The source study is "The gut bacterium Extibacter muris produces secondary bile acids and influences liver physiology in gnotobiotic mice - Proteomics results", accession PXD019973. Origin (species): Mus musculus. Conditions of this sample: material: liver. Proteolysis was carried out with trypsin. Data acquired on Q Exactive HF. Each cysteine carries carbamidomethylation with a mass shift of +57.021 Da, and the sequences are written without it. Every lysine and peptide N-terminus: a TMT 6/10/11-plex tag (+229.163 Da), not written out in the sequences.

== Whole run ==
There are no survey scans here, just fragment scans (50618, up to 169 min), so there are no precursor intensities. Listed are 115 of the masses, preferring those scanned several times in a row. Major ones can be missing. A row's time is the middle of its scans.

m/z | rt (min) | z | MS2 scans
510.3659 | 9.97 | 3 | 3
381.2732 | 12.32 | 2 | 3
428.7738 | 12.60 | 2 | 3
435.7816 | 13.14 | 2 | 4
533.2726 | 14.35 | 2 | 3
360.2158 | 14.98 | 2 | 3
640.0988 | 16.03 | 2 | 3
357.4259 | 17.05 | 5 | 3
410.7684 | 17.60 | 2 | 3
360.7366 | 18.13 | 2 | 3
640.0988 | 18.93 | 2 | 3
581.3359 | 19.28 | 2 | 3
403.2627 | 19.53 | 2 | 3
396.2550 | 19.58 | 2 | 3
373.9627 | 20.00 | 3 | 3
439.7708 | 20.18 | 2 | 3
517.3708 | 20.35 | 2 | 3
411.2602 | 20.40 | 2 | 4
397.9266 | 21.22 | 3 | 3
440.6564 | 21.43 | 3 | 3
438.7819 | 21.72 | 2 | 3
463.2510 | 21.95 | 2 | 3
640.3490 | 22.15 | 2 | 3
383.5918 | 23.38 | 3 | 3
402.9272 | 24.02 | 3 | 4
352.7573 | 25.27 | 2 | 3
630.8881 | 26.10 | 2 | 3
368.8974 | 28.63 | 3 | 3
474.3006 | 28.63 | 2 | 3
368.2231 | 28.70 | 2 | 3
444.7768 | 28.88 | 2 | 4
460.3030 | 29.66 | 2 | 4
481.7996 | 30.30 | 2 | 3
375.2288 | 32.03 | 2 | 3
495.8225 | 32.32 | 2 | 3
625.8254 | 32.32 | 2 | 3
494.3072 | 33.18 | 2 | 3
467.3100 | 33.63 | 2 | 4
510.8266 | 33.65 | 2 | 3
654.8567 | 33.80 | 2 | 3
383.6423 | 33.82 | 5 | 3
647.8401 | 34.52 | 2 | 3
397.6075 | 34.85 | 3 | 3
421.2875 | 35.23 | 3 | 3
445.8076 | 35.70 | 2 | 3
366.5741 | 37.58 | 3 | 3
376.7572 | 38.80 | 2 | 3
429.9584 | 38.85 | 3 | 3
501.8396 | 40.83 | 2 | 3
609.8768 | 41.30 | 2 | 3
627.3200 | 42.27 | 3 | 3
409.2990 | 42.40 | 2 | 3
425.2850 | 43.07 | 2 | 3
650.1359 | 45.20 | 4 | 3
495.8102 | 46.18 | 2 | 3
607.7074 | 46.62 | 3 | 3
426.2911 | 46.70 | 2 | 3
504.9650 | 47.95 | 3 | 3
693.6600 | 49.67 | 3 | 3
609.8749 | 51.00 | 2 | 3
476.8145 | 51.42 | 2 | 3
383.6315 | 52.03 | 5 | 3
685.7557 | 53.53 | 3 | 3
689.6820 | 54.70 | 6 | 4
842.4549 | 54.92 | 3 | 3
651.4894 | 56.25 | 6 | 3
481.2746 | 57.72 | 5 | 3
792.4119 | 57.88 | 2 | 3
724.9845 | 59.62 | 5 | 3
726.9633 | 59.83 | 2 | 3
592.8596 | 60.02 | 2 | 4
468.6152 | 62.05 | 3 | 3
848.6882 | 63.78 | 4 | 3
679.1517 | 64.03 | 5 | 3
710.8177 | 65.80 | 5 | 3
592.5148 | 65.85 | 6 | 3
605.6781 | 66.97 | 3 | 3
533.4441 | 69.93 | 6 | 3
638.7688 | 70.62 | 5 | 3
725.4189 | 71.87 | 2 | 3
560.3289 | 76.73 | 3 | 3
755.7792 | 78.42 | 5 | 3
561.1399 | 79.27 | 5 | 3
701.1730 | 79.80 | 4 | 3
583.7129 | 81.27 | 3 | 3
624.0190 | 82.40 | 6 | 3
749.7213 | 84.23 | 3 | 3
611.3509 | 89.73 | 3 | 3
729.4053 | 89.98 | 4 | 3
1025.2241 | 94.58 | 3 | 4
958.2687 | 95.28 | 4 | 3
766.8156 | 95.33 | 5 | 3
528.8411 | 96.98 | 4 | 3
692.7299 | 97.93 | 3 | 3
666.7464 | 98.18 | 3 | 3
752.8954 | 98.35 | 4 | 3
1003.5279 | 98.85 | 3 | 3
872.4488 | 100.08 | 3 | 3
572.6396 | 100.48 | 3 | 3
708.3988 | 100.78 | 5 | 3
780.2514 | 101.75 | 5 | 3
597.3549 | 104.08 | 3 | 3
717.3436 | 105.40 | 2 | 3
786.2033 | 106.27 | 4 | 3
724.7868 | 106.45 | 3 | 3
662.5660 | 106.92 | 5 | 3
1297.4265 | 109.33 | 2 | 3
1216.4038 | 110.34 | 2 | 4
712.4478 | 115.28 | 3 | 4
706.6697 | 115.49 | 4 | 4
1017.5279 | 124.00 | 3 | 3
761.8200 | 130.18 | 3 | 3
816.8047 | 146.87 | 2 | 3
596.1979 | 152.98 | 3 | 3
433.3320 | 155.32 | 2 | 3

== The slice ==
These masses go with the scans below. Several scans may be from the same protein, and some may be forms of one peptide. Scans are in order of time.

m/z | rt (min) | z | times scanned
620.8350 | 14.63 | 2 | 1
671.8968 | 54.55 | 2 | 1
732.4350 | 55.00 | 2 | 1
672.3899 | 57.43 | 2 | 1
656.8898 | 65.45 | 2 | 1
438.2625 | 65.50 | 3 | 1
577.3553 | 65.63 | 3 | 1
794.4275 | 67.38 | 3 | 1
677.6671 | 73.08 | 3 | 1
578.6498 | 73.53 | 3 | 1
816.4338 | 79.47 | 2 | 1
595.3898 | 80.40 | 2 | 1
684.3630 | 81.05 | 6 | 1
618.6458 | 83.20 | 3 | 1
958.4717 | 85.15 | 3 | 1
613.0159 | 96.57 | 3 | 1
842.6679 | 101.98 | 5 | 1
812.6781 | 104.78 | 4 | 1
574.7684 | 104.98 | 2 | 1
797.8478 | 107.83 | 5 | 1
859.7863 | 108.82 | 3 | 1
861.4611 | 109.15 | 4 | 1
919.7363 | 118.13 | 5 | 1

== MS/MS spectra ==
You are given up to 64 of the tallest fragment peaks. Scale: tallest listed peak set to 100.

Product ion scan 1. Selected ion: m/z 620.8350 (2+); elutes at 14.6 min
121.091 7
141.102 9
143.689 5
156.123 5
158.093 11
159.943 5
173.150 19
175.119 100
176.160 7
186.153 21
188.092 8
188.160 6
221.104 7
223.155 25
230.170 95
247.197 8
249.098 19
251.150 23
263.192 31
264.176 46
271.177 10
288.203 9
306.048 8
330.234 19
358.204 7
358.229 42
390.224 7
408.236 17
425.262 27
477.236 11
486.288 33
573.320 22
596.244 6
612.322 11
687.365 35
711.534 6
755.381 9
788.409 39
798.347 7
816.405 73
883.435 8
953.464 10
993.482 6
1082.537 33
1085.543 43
ID: QQSNEHLR
Conf.: 99%
Source protein: Alpha-actinin-4 (Actn4, P57780)
Assigned peaks: 158.093 -> y1-NH3, 175.119 -> y1, 223.155 -> internal-HL-CO, 230.170 -> whole tag, 251.150 -> internal-HL, 271.177 -> y2-NH3, 288.203 -> y2, 330.234 -> a1, 358.229 -> b1, 408.236 -> y3-NH3, 425.262 -> y3, 477.236 -> b6 2+, 486.288 -> b2, 573.320 -> b3, 612.322 -> p-NH3 2+, 687.365 -> b4, 755.381 -> y6, 788.409 -> a5, 816.405 -> b5, 883.435 -> y7, 953.464 -> b6

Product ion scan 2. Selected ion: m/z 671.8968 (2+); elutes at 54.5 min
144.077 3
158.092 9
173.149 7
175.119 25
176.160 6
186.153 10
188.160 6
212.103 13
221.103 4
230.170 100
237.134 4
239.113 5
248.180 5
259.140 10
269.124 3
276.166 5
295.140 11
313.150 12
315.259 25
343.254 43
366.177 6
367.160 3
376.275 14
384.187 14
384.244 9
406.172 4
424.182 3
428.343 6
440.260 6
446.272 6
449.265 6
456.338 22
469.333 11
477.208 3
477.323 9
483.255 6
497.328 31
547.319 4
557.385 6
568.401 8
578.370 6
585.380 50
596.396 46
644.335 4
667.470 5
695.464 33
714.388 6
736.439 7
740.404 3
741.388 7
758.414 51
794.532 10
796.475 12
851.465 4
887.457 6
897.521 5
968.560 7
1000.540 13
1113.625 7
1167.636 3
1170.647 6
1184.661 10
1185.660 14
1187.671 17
ID: LIEPNTAVTR
Conf.: 99%
Source protein: 4-hydroxy-2-oxoglutarate aldolase, mitochondrial (Hoga1, Q9DCU9)
Assigned peaks: 158.092 -> y1-NH3, 175.119 -> y1, 230.170 -> whole tag, 259.140 -> y2-NH3, 276.166 -> y2, 295.140 -> internal-PNT-H2O, 313.150 -> internal-PNT, 315.259 -> a1, 343.254 -> b1, 384.187 -> internal-PNTA, 428.343 -> a2, 446.272 -> y4, 456.338 -> b2, 483.255 -> internal-PNTAV, 547.319 -> y5, 557.385 -> a3, 585.380 -> b3, 644.335 -> y6-NH3, 740.404 -> y7-H2O, 741.388 -> y7-NH3, 758.414 -> y7, 796.475 -> b5, 887.457 -> y8, 897.521 -> b6, 968.560 -> b7, 1000.540 -> y9

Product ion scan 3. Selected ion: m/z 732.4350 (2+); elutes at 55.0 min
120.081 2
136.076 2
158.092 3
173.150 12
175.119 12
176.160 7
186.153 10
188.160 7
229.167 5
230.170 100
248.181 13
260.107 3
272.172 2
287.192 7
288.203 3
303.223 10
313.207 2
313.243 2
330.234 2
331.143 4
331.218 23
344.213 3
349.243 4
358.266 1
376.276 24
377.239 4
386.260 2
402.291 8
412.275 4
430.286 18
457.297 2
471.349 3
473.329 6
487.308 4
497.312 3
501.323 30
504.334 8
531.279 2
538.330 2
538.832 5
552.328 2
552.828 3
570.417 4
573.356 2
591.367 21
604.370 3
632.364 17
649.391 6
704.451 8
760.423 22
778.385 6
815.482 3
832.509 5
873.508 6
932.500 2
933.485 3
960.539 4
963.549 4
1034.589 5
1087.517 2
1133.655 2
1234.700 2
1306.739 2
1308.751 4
ID: TVAMQISQK
Conf.: 99%
Source protein: Aldehyde dehydrogenase, cytosolic 1 (Aldh1a7, O35945)
Assigned peaks: 230.170 -> whole tag, 260.107 -> internal-MQ, 303.223 -> a1, 331.143 -> internal-AMQ, 331.218 -> b1, 344.213 -> y4-NH3 2+, 358.266 -> y1-H2O, 376.276 -> y1, 402.291 -> a2, 412.275 -> b2-H2O, 430.286 -> b2, 473.329 -> a3, 487.308 -> y2-NH3, 501.323 -> b3, 504.334 -> y2, 573.356 -> y3-H2O, 591.367 -> y3, 604.370 -> a4, 632.364 -> b4, 704.451 -> y4, 760.423 -> b5, 815.482 -> y5-NH3, 832.509 -> y5, 873.508 -> b6, 960.539 -> b7, 963.549 -> y6, 1034.589 -> y7, 1133.655 -> y8

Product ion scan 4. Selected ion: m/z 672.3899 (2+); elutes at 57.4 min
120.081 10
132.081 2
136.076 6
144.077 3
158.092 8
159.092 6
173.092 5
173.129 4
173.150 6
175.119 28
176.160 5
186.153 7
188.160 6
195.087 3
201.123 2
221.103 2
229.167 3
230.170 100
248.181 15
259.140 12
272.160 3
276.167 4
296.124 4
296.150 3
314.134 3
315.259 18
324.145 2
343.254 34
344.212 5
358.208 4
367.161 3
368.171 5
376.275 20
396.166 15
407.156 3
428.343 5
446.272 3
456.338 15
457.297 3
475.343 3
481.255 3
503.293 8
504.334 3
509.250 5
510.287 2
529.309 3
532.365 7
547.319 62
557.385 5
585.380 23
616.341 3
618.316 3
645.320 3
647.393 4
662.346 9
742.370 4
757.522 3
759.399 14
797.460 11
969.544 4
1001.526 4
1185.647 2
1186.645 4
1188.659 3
Compared with scan 2, the neutral mass is about 0.99 Da heavier. Shared peaks include scan 2's b1, b2, b3, y1, y2, y4 and y5. Moved by the same mass: that scan's b5 to 797.460, b7 to 969.544, y7 to 759.399, y9 to 1001.526.
ID: LIEPN(deam)TAVTR
Conf.: 99%
Source protein: 4-hydroxy-2-oxoglutarate aldolase, mitochondrial (Hoga1, Q9DCU9)
Assigned peaks: 158.092 -> y1-NH3, 173.092 -> internal-TA, 173.129 -> internal-VT-CO, 175.119 -> y1, 201.123 -> internal-VT, 230.170 -> whole tag, 259.140 -> y2-NH3, 272.160 -> internal-TAV, 276.167 -> y2, 296.124 -> internal-PN(deam)T-H2O, 314.134 -> internal-PN(deam)T, 315.259 -> a1, 343.254 -> b1, 358.208 -> y3-NH3, 428.343 -> a2, 446.272 -> y4, 456.338 -> b2, 529.309 -> y5-H2O, 547.319 -> y5, 557.385 -> a3, 585.380 -> b3, 645.320 -> y6-NH3, 662.346 -> y6, 742.370 -> y7-NH3, 759.399 -> y7, 797.460 -> b5, 969.544 -> b7, 1001.526 -> y9

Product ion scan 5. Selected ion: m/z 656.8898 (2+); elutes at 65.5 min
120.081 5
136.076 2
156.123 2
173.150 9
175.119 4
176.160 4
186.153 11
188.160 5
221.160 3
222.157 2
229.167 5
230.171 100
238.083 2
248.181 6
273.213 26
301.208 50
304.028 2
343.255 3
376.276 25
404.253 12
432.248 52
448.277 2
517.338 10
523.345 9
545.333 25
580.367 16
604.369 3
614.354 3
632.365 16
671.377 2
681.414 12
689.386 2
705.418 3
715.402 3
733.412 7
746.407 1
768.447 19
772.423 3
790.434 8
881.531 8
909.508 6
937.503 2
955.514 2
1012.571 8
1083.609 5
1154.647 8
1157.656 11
ID: AMLSTGFK
Conf.: 99%
Source protein: Carbamoyl-phosphate synthase [ammonia], mitochondrial (Cps1, Q8C196) (or a close relative)
Assigned peaks: 120.081 -> immonium F, 230.171 -> whole tag, 273.213 -> a1, 301.208 -> b1, 376.276 -> y1, 404.253 -> a2, 432.248 -> b2, 517.338 -> a3, 523.345 -> y2, 545.333 -> b3, 580.367 -> y3, 604.369 -> a4, 614.354 -> b4-H2O, 632.365 -> b4, 681.414 -> y4, 705.418 -> a5, 715.402 -> b5-H2O, 733.412 -> b5, 768.447 -> y5, 772.423 -> b6-H2O, 790.434 -> b6, 881.531 -> y6, 909.508 -> a7, 937.503 -> b7, 1012.571 -> y7

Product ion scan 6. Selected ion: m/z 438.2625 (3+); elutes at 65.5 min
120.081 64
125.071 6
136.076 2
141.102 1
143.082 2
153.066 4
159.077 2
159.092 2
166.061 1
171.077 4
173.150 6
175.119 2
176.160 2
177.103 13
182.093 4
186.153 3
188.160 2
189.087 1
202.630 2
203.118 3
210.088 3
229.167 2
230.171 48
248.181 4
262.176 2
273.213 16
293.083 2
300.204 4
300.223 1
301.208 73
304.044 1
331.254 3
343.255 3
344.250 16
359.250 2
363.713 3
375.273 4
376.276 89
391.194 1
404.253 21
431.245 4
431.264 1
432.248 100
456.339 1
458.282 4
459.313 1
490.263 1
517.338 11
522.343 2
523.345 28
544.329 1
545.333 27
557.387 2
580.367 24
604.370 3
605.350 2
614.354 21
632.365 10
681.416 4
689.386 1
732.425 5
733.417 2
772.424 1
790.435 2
Same neutral mass as scan 5, at another charge and at about the same time. Recurring here: that scan's b3, b4, b5, b6, y1, y2, y3 and y4.
ID: AMLSTGFK
Conf.: 99%
Source protein: Carbamoyl-phosphate synthase [ammonia], mitochondrial (Cps1, Q8C196) (or a close relative)
Assigned peaks: 120.081 -> immonium F, 159.077 -> internal-TG, 171.077 -> internal-ST-H2O, 189.087 -> internal-ST, 230.171 -> whole tag, 262.176 -> y2 2+, 273.213 -> a1, 301.208 -> b1, 359.250 -> y1-NH3, 376.276 -> y1, 404.253 -> a2, 432.248 -> b2, 517.338 -> a3, 523.345 -> y2, 545.333 -> b3, 580.367 -> y3, 604.370 -> a4, 614.354 -> b4-H2O, 632.365 -> b4, 681.416 -> y4, 733.417 -> b5, 772.424 -> b6-H2O, 790.435 -> b6

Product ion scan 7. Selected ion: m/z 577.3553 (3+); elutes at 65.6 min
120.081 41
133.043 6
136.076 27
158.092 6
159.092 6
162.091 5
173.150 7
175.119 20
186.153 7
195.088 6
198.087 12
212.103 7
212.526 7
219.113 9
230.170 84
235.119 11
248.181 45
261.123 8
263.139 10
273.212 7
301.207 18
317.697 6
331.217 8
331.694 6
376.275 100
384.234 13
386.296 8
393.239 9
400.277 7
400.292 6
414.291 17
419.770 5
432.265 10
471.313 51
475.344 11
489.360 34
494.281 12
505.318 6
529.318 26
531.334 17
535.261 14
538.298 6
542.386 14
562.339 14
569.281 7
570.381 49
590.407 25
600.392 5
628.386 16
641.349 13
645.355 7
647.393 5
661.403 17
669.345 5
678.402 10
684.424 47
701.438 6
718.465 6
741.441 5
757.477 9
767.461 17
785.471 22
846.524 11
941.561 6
ID: ALGVNTVGAQTLK
Conf.: 99%
Source protein: L-serine dehydratase/L-threonine deaminase (Sds, Q8VBT2)
Assigned peaks: 230.170 -> whole tag, 273.212 -> a1, 301.207 -> b1, 376.275 -> y1, 386.296 -> a2, 414.291 -> b2, 471.313 -> b3, 489.360 -> y2, 542.386 -> a4, 570.381 -> b4, 590.407 -> y3, 684.424 -> b5, 701.438 -> y4-NH3, 718.465 -> y4, 757.477 -> a6, 767.461 -> b6-H2O, 785.471 -> b6, 846.524 -> y6, 941.561 -> b8

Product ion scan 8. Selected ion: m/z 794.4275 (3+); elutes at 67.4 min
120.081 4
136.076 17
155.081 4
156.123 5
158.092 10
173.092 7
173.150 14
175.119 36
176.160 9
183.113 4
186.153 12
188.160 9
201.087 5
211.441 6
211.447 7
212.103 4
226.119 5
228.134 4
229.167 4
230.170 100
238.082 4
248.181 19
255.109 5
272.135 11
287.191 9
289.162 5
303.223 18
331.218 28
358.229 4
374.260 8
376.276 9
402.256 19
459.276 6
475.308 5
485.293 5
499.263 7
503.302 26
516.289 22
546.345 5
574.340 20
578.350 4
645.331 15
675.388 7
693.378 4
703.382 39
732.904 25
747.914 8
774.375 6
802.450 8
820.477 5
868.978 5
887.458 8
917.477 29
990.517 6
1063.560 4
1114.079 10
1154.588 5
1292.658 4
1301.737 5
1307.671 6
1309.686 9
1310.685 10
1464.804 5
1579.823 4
ID: TATAEVDYGKLEENLNR
Conf.: 99%
Source protein: 4-hydroxy-2-oxoglutarate aldolase, mitochondrial (Hoga1, Q9DCU9)
Assigned peaks: 136.076 -> immonium Y, 155.081 -> internal-AT-H2O, 158.092 -> y1-NH3, 173.092 -> internal-AT, 175.119 -> y1, 201.087 -> internal-AE, 228.134 -> internal-NL, 230.170 -> whole tag, 272.135 -> y2-NH3, 289.162 -> y2, 303.223 -> a1, 331.218 -> b1, 374.260 -> a2, 402.256 -> b2, 475.308 -> a3, 485.293 -> b3-H2O, 499.263 -> y4-NH3, 503.302 -> b3, 516.289 -> y4, 546.345 -> a4, 574.340 -> b4, 578.350 -> internal-YGK, 645.331 -> y5, 675.388 -> a5, 693.378 -> internal-DYGK, 703.382 -> b5, 732.904 -> y10 2+, 747.914 -> b10 2+, 774.375 -> y6, 802.450 -> b6, 868.978 -> b12 2+, 887.458 -> y7, 917.477 -> b7, 990.517 -> b14 2+, 1301.737 -> y9, 1464.804 -> y10, 1579.823 -> y11

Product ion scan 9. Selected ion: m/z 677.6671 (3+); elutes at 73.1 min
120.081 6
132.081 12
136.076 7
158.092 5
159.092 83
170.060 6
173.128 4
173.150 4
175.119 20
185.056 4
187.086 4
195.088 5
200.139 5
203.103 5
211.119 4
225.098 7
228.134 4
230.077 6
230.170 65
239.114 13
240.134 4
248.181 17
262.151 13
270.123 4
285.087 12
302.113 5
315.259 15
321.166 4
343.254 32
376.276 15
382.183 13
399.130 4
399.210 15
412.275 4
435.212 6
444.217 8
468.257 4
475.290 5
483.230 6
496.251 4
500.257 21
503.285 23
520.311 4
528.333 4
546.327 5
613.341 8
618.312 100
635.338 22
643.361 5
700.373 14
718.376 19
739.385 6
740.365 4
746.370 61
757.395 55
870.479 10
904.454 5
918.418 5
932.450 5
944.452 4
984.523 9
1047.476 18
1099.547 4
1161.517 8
ID: ICDQWDNLGSLTHSR
Conf.: 99%
Source protein: Alpha-actinin-4 (Actn4, P57780)
Assigned peaks: 158.092 -> y1-NH3, 159.092 -> immonium W, 175.119 -> y1, 200.139 -> internal-NL-CO, 211.119 -> internal-TH-CO, 225.098 -> internal-HS, 228.134 -> internal-NL, 230.077 -> internal-DN, 230.170 -> whole tag, 239.114 -> internal-TH, 262.151 -> y2, 302.113 -> internal-WD, 315.259 -> a1, 343.254 -> b1, 382.183 -> y3-NH3, 399.210 -> y3, 475.290 -> a2, 483.230 -> y4-NH3, 500.257 -> y4, 503.285 -> b2, 613.341 -> y5, 618.312 -> b3, 700.373 -> y6, 718.376 -> a4, 739.385 -> y7-H2O, 740.365 -> y7-NH3, 746.370 -> b4, 757.395 -> y7, 870.479 -> y8, 904.454 -> a5, 932.450 -> b5, 984.523 -> y9, 1047.476 -> b6, 1099.547 -> y10, 1161.517 -> b7

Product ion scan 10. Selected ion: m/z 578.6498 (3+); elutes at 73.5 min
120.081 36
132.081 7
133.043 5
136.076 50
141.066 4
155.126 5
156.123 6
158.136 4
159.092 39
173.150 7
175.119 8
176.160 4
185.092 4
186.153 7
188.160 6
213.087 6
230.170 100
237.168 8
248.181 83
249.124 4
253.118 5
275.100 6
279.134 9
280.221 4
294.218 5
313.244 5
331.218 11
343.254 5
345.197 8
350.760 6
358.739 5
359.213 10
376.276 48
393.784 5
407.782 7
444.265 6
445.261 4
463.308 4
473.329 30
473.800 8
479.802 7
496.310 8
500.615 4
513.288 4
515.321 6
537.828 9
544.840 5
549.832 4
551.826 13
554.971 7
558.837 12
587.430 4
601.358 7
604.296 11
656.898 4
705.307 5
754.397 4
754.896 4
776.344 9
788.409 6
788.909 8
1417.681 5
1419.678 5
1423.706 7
ID: EKLEASITEYA with a sodium ion in place of a proton (+21.982 Da) (unlocalised)
Conf.: 70%
Other contenders: anything else (30%)
Source protein: Thioredoxin (Txn, P10639), if the peptide is right
Assigned peaks: 136.076 -> immonium Y, 230.170 -> whole tag, 253.118 -> y2, 331.218 -> a1, 358.739 -> b2 2+, 359.213 -> b1, 479.802 -> b4 2+, 515.321 -> b5 2+, 549.832 -> b6-H2O 2+, 558.837 -> b6 2+, 656.898 -> b8-H2O 2+, 705.307 -> y6, 776.344 -> y7

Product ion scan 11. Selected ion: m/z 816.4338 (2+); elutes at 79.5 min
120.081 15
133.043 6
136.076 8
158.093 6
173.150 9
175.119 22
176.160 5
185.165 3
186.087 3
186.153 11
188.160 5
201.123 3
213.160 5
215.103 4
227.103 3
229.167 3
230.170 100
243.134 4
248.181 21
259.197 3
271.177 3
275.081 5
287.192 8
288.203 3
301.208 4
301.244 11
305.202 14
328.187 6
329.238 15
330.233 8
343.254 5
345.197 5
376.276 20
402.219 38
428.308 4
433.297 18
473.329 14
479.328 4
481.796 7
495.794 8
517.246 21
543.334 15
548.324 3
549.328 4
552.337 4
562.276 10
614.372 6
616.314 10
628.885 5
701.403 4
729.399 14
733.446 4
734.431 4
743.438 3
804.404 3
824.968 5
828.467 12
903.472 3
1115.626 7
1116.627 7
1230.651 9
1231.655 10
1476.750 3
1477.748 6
ID: GN(deam)DVLVIECNLR
Conf.: 99%
Source protein: Carbamoyl-phosphate synthase [ammonia], mitochondrial (Cps1, Q8C196)
Assigned peaks: 133.043 -> immonium C(cam), 158.093 -> y1-NH3, 175.119 -> y1, 230.170 -> whole tag, 259.197 -> a1, 271.177 -> y2-NH3, 287.192 -> b1, 288.203 -> y2, 328.187 -> internal-DVL, 402.219 -> b2, 517.246 -> b3, 562.276 -> y4, 616.314 -> b4, 701.403 -> a5, 729.399 -> b5, 804.404 -> y6, 828.467 -> b6, 903.472 -> y7, 1115.626 -> y9, 1116.627 -> y9 iso1, 1230.651 -> y10, 1231.655 -> y10 iso1

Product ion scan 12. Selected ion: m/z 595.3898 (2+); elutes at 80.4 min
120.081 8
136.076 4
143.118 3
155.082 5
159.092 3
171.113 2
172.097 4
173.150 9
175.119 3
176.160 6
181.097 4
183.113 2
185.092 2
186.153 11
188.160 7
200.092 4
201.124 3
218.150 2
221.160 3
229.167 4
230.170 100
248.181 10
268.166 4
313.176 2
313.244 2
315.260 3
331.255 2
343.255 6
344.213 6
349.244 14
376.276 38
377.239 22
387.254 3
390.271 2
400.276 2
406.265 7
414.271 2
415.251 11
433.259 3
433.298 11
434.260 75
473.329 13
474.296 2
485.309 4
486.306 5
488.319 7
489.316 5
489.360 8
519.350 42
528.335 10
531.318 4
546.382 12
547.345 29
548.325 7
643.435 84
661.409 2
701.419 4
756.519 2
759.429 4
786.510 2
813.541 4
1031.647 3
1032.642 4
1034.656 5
ID: FGIPGLK
Conf.: 99%
Source protein: 4-hydroxy-2-oxoglutarate aldolase, mitochondrial (Hoga1, Q9DCU9)
Assigned peaks: 120.081 -> immonium F, 143.118 -> internal-GI-CO, 155.082 -> internal-PG, 171.113 -> internal-GI, 230.170 -> whole tag, 268.166 -> internal-GIP, 349.244 -> a1, 376.276 -> y1, 377.239 -> b1, 406.265 -> a2, 434.260 -> b2, 489.360 -> y2, 519.350 -> a3, 546.382 -> y3, 547.345 -> b3, 643.435 -> y4, 701.419 -> b5, 756.519 -> y5, 813.541 -> y6

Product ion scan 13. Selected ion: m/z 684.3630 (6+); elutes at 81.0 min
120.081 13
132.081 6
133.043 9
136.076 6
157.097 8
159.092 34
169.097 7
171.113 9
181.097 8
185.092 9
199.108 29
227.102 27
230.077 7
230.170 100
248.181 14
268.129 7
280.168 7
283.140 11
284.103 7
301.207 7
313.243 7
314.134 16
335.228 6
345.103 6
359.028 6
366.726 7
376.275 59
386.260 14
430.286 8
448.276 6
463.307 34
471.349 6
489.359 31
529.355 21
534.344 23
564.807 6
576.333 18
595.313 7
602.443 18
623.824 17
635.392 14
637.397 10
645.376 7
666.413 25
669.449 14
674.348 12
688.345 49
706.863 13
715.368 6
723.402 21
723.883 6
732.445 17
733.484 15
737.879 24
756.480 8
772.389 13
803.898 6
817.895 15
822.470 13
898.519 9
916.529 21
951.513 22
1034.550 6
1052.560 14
ID: AFQFVETHGEVCPANWTPESPTIKPSPTASK
Conf.: 99%
Source protein: Thioredoxin-dependent peroxide reductase, mitochondrial (Prdx3, P20108)
Assigned peaks: 120.081 -> immonium F, 133.043 -> immonium C(cam), 157.097 -> internal-SP-CO, 159.092 -> immonium W, 169.097 -> internal-PA, 171.113 -> internal-TP-CO, 181.097 -> internal-TP-H2O, 185.092 -> internal-SP, 199.108 -> internal-TP, 227.102 -> internal-PE, 230.170 -> whole tag, 283.140 -> internal-PAN, 301.207 -> b1, 314.134 -> internal-PES, 366.726 -> y5 2+, 376.275 -> y1, 448.276 -> b2, 463.307 -> y2, 471.349 -> internal-IK, 534.344 -> y3, 576.333 -> b3, 595.313 -> b8 2+, 623.824 -> b9 2+, 635.392 -> y4, 637.397 -> y8 2+, 669.449 -> internal-PTIK, 688.345 -> b10 2+, 723.402 -> b4, 732.445 -> y5, 737.879 -> b11 2+, 817.895 -> b12 2+, 822.470 -> b5, 898.519 -> y7-H2O, 916.529 -> y7, 951.513 -> b6, 1034.550 -> b7-H2O, 1052.560 -> b7

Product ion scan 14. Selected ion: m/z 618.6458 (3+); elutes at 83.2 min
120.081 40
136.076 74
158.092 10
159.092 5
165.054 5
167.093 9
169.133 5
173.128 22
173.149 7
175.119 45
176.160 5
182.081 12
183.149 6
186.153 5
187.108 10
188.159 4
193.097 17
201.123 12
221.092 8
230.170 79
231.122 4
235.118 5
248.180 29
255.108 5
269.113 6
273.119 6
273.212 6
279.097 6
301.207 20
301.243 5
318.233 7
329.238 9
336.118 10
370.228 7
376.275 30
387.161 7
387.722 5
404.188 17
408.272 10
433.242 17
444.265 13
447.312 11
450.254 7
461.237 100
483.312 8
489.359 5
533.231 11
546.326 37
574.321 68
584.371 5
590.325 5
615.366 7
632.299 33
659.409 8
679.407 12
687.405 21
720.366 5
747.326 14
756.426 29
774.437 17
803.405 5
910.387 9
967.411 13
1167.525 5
ID: ACLISLGYDVENDR
Conf.: 99%
Source protein: Alpha-actinin-4 (Actn4, P57780)
Assigned peaks: 136.076 -> immonium Y, 158.092 -> y1-NH3, 173.128 -> internal-IS-CO, 175.119 -> y1, 193.097 -> internal-GY-CO, 201.123 -> internal-IS, 221.092 -> internal-GY, 230.170 -> whole tag, 273.119 -> y2-NH3, 273.212 -> a1, 279.097 -> internal-YD, 301.207 -> b1, 336.118 -> internal-GYD, 387.161 -> y3-NH3, 404.188 -> y3, 433.242 -> a2, 461.237 -> b2, 533.231 -> y4, 546.326 -> a3, 574.321 -> b3, 632.299 -> y5, 659.409 -> a4, 687.405 -> b4, 747.326 -> y6, 756.426 -> b5-H2O, 774.437 -> b5, 910.387 -> y7, 967.411 -> y8, 1167.525 -> y10

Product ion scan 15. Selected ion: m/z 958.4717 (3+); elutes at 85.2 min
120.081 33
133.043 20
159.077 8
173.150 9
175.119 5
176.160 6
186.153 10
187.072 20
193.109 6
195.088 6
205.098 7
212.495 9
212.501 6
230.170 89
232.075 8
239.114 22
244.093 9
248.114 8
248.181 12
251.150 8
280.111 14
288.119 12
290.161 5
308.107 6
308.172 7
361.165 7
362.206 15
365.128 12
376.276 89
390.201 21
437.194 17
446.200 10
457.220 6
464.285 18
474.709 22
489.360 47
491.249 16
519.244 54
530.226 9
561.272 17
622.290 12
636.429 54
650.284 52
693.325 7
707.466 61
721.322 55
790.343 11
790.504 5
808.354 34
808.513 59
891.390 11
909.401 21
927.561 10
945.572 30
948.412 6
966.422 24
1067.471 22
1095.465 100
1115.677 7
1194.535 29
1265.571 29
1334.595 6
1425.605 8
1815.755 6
ID: CEMASTGEVACFGEGIHTAFLK
Conf.: 99%
Source protein: Carbamoyl-phosphate synthase [ammonia], mitochondrial (Cps1, Q8C196)
Assigned peaks: 120.081 -> immonium F, 133.043 -> immonium C(cam), 159.077 -> internal-AS, 187.072 -> internal-GE, 205.098 -> internal-FG, 230.170 -> whole tag, 232.075 -> internal-AC, 239.114 -> internal-HT, 244.093 -> internal-GEG, 251.150 -> internal-IH, 280.111 -> internal-CF-CO, 288.119 -> internal-TGE, 308.107 -> internal-CF, 308.172 -> internal-GIH, 362.206 -> a1, 365.128 -> internal-CFG, 376.276 -> y1, 390.201 -> b1, 457.220 -> internal-HTAF, 464.285 -> y6-H2O 2+, 489.360 -> y2, 491.249 -> a2, 519.244 -> b2, 622.290 -> a3, 636.429 -> y3, 650.284 -> b3, 693.325 -> a4, 707.466 -> y4, 721.322 -> b4, 790.343 -> b5-H2O, 790.504 -> y5-H2O, 808.354 -> b5, 808.513 -> y5, 891.390 -> b6-H2O, 909.401 -> b6, 927.561 -> y6-H2O, 945.572 -> y6, 948.412 -> b7-H2O, 966.422 -> b7, 1067.471 -> a8, 1095.465 -> b8, 1115.677 -> y8, 1194.535 -> b9, 1265.571 -> b10, 1425.605 -> b11, 1815.755 -> b15

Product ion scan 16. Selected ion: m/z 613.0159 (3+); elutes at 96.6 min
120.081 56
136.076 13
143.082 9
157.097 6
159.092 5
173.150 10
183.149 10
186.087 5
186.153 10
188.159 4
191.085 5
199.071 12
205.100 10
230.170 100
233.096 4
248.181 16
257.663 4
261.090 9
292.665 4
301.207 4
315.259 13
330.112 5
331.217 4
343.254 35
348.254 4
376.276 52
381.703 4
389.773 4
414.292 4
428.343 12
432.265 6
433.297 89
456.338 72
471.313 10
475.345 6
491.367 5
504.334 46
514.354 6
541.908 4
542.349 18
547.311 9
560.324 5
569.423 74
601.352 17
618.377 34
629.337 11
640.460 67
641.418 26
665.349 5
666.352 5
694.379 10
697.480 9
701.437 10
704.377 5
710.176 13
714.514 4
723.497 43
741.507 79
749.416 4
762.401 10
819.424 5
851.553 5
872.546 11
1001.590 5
ID: LLLATMESMNAGK
Conf.: 99%
Source protein: Aldehyde dehydrogenase, cytosolic 1 (Aldh1a7, O35945)
Assigned peaks: 186.087 -> internal-NA, 205.100 -> internal-TM-CO, 230.170 -> whole tag, 233.096 -> internal-TM, 261.090 -> internal-ME, 315.259 -> a1, 343.254 -> b1, 376.276 -> y1, 428.343 -> a2, 433.297 -> y2, 456.338 -> b2, 504.334 -> y3, 569.423 -> b3, 601.352 -> y4-NH3, 618.377 -> y4, 640.460 -> b4, 723.497 -> b5-H2O, 741.507 -> b5, 749.416 -> y5, 819.424 -> y6-NH3, 872.546 -> b6, 1001.590 -> b7
Likely interfering peptide: AIGAVPLIQGEYMIPCEK (4+), giving 414.292 -> b2, 471.313 -> b3, 542.349 -> b4, 641.418 -> b5, 665.349 -> y3, 762.401 -> y4, 851.553 -> b7

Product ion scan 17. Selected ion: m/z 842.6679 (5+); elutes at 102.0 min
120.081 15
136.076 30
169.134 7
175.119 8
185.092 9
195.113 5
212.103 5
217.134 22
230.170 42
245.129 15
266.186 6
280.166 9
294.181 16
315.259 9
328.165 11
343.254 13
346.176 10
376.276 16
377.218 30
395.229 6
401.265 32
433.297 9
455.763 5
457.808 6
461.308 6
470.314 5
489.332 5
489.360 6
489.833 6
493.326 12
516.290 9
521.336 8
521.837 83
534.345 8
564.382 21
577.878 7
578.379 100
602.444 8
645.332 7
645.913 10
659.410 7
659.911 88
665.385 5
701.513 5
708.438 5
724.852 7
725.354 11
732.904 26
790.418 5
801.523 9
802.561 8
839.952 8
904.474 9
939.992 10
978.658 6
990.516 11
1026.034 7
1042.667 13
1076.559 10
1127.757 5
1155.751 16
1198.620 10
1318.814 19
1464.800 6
Compared with scan 8, this peptide measures about 1828.04 Da heavier. The peaks in common include that scan's y1, y4, y5, y10 and y10 2+.
ID: KVDIAGIYPPVTTPFTATAEVDYGKLEENLNR
Conf.: 99%
Source protein: 4-hydroxy-2-oxoglutarate aldolase, mitochondrial (Hoga1, Q9DCU9)
Assigned peaks: 120.081 -> immonium F, 136.076 -> immonium Y, 175.119 -> y1, 195.113 -> internal-PP, 217.134 -> internal-PF-CO, 230.170 -> whole tag, 245.129 -> internal-PF, 294.181 -> internal-PPV, 328.165 -> internal-TPF-H2O, 346.176 -> internal-TPF, 395.229 -> internal-PPVT, 401.265 -> b3 2+, 457.808 -> b4 2+, 493.326 -> b5 2+, 516.290 -> y4, 521.837 -> b6 2+, 578.379 -> b7 2+, 645.332 -> y5, 659.911 -> b8 2+, 708.438 -> b9 2+, 732.904 -> y10 2+, 790.418 -> y11 2+, 801.523 -> b3, 839.952 -> y12 2+, 904.474 -> y13 2+, 939.992 -> y14 2+, 990.516 -> y15 2+, 1026.034 -> y16 2+, 1042.667 -> b6, 1076.559 -> y17 2+, 1127.757 -> a7, 1155.751 -> b7, 1198.620 -> y19 2+, 1318.814 -> b8, 1464.800 -> y10

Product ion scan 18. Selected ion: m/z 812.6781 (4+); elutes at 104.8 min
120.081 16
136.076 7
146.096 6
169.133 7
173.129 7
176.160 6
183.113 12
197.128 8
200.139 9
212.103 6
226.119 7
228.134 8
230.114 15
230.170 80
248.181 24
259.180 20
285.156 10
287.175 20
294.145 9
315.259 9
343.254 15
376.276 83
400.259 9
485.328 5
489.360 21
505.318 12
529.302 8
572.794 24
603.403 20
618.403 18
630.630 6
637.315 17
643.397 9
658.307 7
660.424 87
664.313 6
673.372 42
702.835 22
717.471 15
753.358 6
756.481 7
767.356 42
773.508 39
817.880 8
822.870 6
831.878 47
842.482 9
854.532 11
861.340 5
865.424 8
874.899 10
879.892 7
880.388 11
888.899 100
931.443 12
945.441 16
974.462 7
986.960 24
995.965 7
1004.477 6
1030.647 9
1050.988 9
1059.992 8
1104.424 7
ID: ITNDAREDEMEENLTQVGSILGNLK
Conf.: 99%
Source protein: Synaptosomal-associated protein 23 (Snap23, O09044)
Assigned peaks: 200.139 -> internal-NL-CO, 212.103 -> internal-TQ-H2O, 228.134 -> internal-NL, 230.114 -> internal-TQ, 230.170 -> whole tag, 285.156 -> internal-QVG, 315.259 -> a1, 343.254 -> b1, 376.276 -> y1, 489.360 -> y2, 572.794 -> b8 2+, 603.403 -> y3, 637.315 -> b9 2+, 643.397 -> y4-NH3, 660.424 -> y4, 673.372 -> b4, 702.835 -> b10 2+, 756.481 -> y5-NH3, 767.356 -> b11 2+, 773.508 -> y5, 822.870 -> b12-H2O 2+, 831.878 -> b12 2+, 879.892 -> b13-H2O 2+, 880.388 -> b13-NH3 2+, 888.899 -> b13 2+, 945.441 -> b14 2+, 986.960 -> b15-H2O 2+, 995.965 -> b15 2+, 1030.647 -> y8, 1050.988 -> b16-H2O 2+, 1059.992 -> b16 2+

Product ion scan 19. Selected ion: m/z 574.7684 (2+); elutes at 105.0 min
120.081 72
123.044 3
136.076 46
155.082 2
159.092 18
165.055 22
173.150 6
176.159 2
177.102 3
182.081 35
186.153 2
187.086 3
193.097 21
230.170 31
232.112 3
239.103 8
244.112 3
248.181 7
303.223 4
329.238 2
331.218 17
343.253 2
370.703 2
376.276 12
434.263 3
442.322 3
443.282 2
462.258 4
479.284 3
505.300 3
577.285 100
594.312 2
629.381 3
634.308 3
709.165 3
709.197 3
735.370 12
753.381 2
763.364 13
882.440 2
ID: TMDWFGY
Conf.: 98%
Source protein: 4-hydroxy-2-oxoglutarate aldolase, mitochondrial (Hoga1, Q9DCU9)
Assigned peaks: 120.081 -> immonium F, 136.076 -> immonium Y, 159.092 -> immonium W, 182.081 -> y1, 230.170 -> whole tag, 239.103 -> y2, 303.223 -> a1, 331.218 -> b1, 434.263 -> a2, 462.258 -> b2, 577.285 -> b3, 735.370 -> a4, 763.364 -> b4

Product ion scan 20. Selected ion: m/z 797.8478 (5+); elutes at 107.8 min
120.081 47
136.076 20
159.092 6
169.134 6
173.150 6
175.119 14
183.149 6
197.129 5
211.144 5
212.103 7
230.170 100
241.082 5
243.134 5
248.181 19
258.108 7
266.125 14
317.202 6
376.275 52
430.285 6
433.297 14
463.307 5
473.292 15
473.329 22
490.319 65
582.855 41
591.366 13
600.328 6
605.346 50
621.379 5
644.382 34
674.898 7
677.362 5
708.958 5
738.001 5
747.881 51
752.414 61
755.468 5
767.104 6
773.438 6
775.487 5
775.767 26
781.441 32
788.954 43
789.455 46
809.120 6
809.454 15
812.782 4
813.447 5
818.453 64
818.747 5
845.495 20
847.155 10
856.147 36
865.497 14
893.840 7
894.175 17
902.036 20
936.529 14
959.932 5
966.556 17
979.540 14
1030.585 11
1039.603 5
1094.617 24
ID: SIVDYKPSLDLLEQQHQLIQEALIFDNK
Conf.: 99%
Source protein: Alpha-actinin-4 (Actn4, P57780)
Assigned peaks: 120.081 -> immonium F, 136.076 -> immonium Y, 230.170 -> whole tag, 243.134 -> internal-LE, 258.108 -> internal-EQ, 266.125 -> internal-QH, 317.202 -> b1, 376.275 -> y1, 430.285 -> b2, 473.292 -> y2-NH3, 490.319 -> y2, 582.855 -> b6 2+, 605.346 -> y3, 644.382 -> b4, 674.898 -> b8 2+, 752.414 -> y4, 775.767 -> b16 3+, 788.954 -> b10 2+, 789.455 -> b10 2+ iso1, 818.453 -> b17 3+, 845.495 -> b11 2+, 856.147 -> b18 3+, 865.497 -> y5, 893.840 -> b19 3+, 894.175 -> b19 3+ iso1, 902.036 -> b12 2+, 936.529 -> b20 3+, 966.556 -> b13 2+, 979.540 -> b21 3+, 1030.585 -> b14 2+, 1094.617 -> b15 2+

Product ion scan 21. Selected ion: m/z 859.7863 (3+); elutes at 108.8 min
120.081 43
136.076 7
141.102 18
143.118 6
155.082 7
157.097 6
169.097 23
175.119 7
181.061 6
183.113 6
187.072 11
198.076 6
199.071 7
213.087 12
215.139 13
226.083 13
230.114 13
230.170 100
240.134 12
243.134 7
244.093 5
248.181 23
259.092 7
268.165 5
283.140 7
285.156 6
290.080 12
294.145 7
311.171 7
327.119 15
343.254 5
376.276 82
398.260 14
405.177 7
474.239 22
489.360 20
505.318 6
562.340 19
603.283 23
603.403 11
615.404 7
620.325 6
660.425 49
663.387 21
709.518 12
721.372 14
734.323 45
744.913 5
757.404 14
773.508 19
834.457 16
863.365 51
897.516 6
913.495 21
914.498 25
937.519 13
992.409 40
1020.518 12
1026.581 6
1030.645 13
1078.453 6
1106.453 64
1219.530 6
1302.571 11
Relative to scan 18, the neutral mass is about 670.35 Da lighter. Recurring here: scan 18's y1, y2, y3, y4, y5 and y8.
ID: EDEMEENLTQVGSILGNLK
Conf.: 99%
Source protein: Synaptosomal-associated protein 23 (Snap23, O09044)
Assigned peaks: 157.097 -> internal-VG, 215.139 -> internal-LT, 226.083 -> internal-EN-H2O, 230.114 -> internal-TQ, 230.170 -> whole tag, 244.093 -> internal-EN, 259.092 -> internal-EE, 285.156 -> internal-QVG, 376.276 -> y1, 474.239 -> b2, 489.360 -> y2, 603.283 -> b3, 603.403 -> y3, 660.425 -> y4, 734.323 -> b4, 773.508 -> y5, 863.365 -> b5, 992.409 -> b6, 1030.645 -> y8, 1078.453 -> a7, 1106.453 -> b7, 1219.530 -> b8, 1302.571 -> b9-H2O

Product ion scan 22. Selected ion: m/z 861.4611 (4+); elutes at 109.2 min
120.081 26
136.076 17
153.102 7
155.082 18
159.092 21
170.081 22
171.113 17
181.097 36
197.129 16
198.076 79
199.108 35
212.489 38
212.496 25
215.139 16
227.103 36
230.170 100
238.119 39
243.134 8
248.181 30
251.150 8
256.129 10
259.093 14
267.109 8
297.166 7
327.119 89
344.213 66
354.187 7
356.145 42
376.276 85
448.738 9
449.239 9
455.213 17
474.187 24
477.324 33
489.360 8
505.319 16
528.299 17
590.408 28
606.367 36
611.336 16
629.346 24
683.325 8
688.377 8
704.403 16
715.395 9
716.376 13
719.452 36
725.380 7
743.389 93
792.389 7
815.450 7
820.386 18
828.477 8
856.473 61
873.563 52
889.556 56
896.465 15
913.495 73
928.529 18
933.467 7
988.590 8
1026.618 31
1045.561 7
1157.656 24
ID: NPSTNLGPTLEPEEVVEHLMHGILTEK
Conf.: 99%
Source protein: Estradiol 17-beta-dehydrogenase 11 (Hsd17b11, Q9EQ06)
Assigned peaks: 230.170 -> whole tag, 238.119 -> internal-GPT-H2O, 256.129 -> internal-GPT, 344.213 -> b1, 356.145 -> internal-EPE, 376.276 -> y1, 455.213 -> internal-PEEV, 505.319 -> y2, 528.299 -> b3, 606.367 -> y3, 611.336 -> b4-H2O, 629.346 -> b4, 683.325 -> internal-PEEVVE, 704.403 -> y10 2+, 715.395 -> a5, 719.452 -> y4, 725.380 -> b5-H2O, 743.389 -> b5, 828.477 -> a6, 856.473 -> b6, 889.556 -> y6, 896.465 -> b7-NH3, 913.495 -> b7, 1026.618 -> y7, 1045.561 -> y16 2+, 1157.656 -> y8

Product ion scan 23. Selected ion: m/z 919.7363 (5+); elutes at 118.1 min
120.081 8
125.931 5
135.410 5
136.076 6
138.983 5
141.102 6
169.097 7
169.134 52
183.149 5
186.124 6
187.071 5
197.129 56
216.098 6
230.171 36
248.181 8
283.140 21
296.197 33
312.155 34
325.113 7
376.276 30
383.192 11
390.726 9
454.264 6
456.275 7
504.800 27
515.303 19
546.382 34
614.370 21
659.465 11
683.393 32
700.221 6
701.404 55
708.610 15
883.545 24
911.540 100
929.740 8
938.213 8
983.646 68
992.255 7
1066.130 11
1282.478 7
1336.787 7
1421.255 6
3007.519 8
ID: VADVSPIPVVLYSVPANTGLELPVDAVVTLSQHPNIIGLK at M+1
Conf.: 40%
Other contenders: VADVSPIPVVLYSVPANTGLELPVDAVVTLSQ(deam)HPNIIGLK (15%); anything else (45%)
Source protein: 4-hydroxy-2-oxoglutarate aldolase, mitochondrial (Hoga1, Q9DCU9), if the peptide is right
Assigned peaks for the first candidate: 136.076 -> immonium Y, 141.102 -> internal-PA-CO, 169.097 -> internal-PA, 169.134 -> internal-PV-CO, 187.071 -> internal-AD, 197.129 -> internal-PV, 216.098 -> internal-NT, 230.171 -> whole tag, 283.140 -> internal-PAN, 296.197 -> internal-PVV, 312.155 -> internal-PVD, 376.276 -> y1, 383.192 -> internal-PVDA, 515.303 -> b3, 546.382 -> y3, 614.370 -> b4, 659.465 -> y4, 683.393 -> b5-H2O, 701.404 -> b5, 883.545 -> a7, 911.540 -> b7, 983.646 -> y7

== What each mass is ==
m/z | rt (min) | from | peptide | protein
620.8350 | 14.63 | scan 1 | QQSNEHLR | Actn4
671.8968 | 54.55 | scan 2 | LIEPNTAVTR | Hoga1
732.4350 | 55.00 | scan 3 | TVAMQISQK | Aldh1a7
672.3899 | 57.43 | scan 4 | LIEPN(deam)TAVTR | Hoga1
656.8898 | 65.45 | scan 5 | AMLSTGFK | Cps1 (or a close relative)
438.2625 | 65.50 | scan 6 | AMLSTGFK | Cps1 (or a close relative)
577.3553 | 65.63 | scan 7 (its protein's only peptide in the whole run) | ALGVNTVGAQTLK | Sds (rests on one peptide)
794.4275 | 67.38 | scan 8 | TATAEVDYGKLEENLNR | Hoga1
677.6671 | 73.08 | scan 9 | ICDQWDNLGSLTHSR | Actn4
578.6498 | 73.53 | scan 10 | EKLEASITEYA with a sodium ion in place of a proton (+21.982 Da); the site is not settled (uncertain) | Txn, if the peptide is right
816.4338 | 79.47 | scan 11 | GN(deam)DVLVIECNLR | Cps1
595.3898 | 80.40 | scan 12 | FGIPGLK | Hoga1
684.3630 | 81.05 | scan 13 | AFQFVETHGEVCPANWTPESPTIKPSPTASK | Prdx3
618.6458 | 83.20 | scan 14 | ACLISLGYDVENDR | Actn4
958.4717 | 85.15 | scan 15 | CEMASTGEVACFGEGIHTAFLK | Cps1
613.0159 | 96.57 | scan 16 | LLLATMESMNAGK | Aldh1a7
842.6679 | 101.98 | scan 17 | KVDIAGIYPPVTTPFTATAEVDYGKLEENLNR | Hoga1
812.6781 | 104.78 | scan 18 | ITNDAREDEMEENLTQVGSILGNLK | Snap23
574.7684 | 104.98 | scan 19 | TMDWFGY | Hoga1
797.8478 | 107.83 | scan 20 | SIVDYKPSLDLLEQQHQLIQEALIFDNK | Actn4
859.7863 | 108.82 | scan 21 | EDEMEENLTQVGSILGNLK | Snap23
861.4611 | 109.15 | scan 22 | NPSTNLGPTLEPEEVVEHLMHGILTEK | Hsd17b11
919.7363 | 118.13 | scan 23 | VADVSPIPVVLYSVPANTGLELPVDAVVTLSQHPNIIGLK at M+1 (only a guess) | Hoga1, if the peptide is right

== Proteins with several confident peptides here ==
- Scans 1, 9, 14 and 20: 4 peptides of Alpha-actinin-4 (Actn4, P57780). These scans cover residues 499-513, 645-652, 697-724 and 793-806 of its 912 residues.
- Scans 2, 4, 8, 12, 17 and 19: 5 peptides of 4-hydroxy-2-oxoglutarate aldolase, mitochondrial (Hoga1, Q9DCU9). These scans cover residues 26-57, 266-275, 277-283 and 285-291 of its 321 residues. Scan 23 may belong here too.
- Scans 3 and 16: 2 peptides of Aldehyde dehydrogenase, cytosolic 1 (Aldh1a7, O35945). These scans cover residues 101-113 and 491-499 of its 501 residues.
- Scans 5, 6, 11 and 15: 3 peptides of Carbamoyl-phosphate synthase [ammonia], mitochondrial (Cps1, Q8C196). These scans cover residues 1248-1259 and 1327-1356 of its 1500 residues. 1 of the peptides could also come from a close relative.
- Scans 18 and 21: 2 peptides of Synaptosomal-associated protein 23 (Snap23, O09044). These scans cover residues 142-166 of its 210 residues.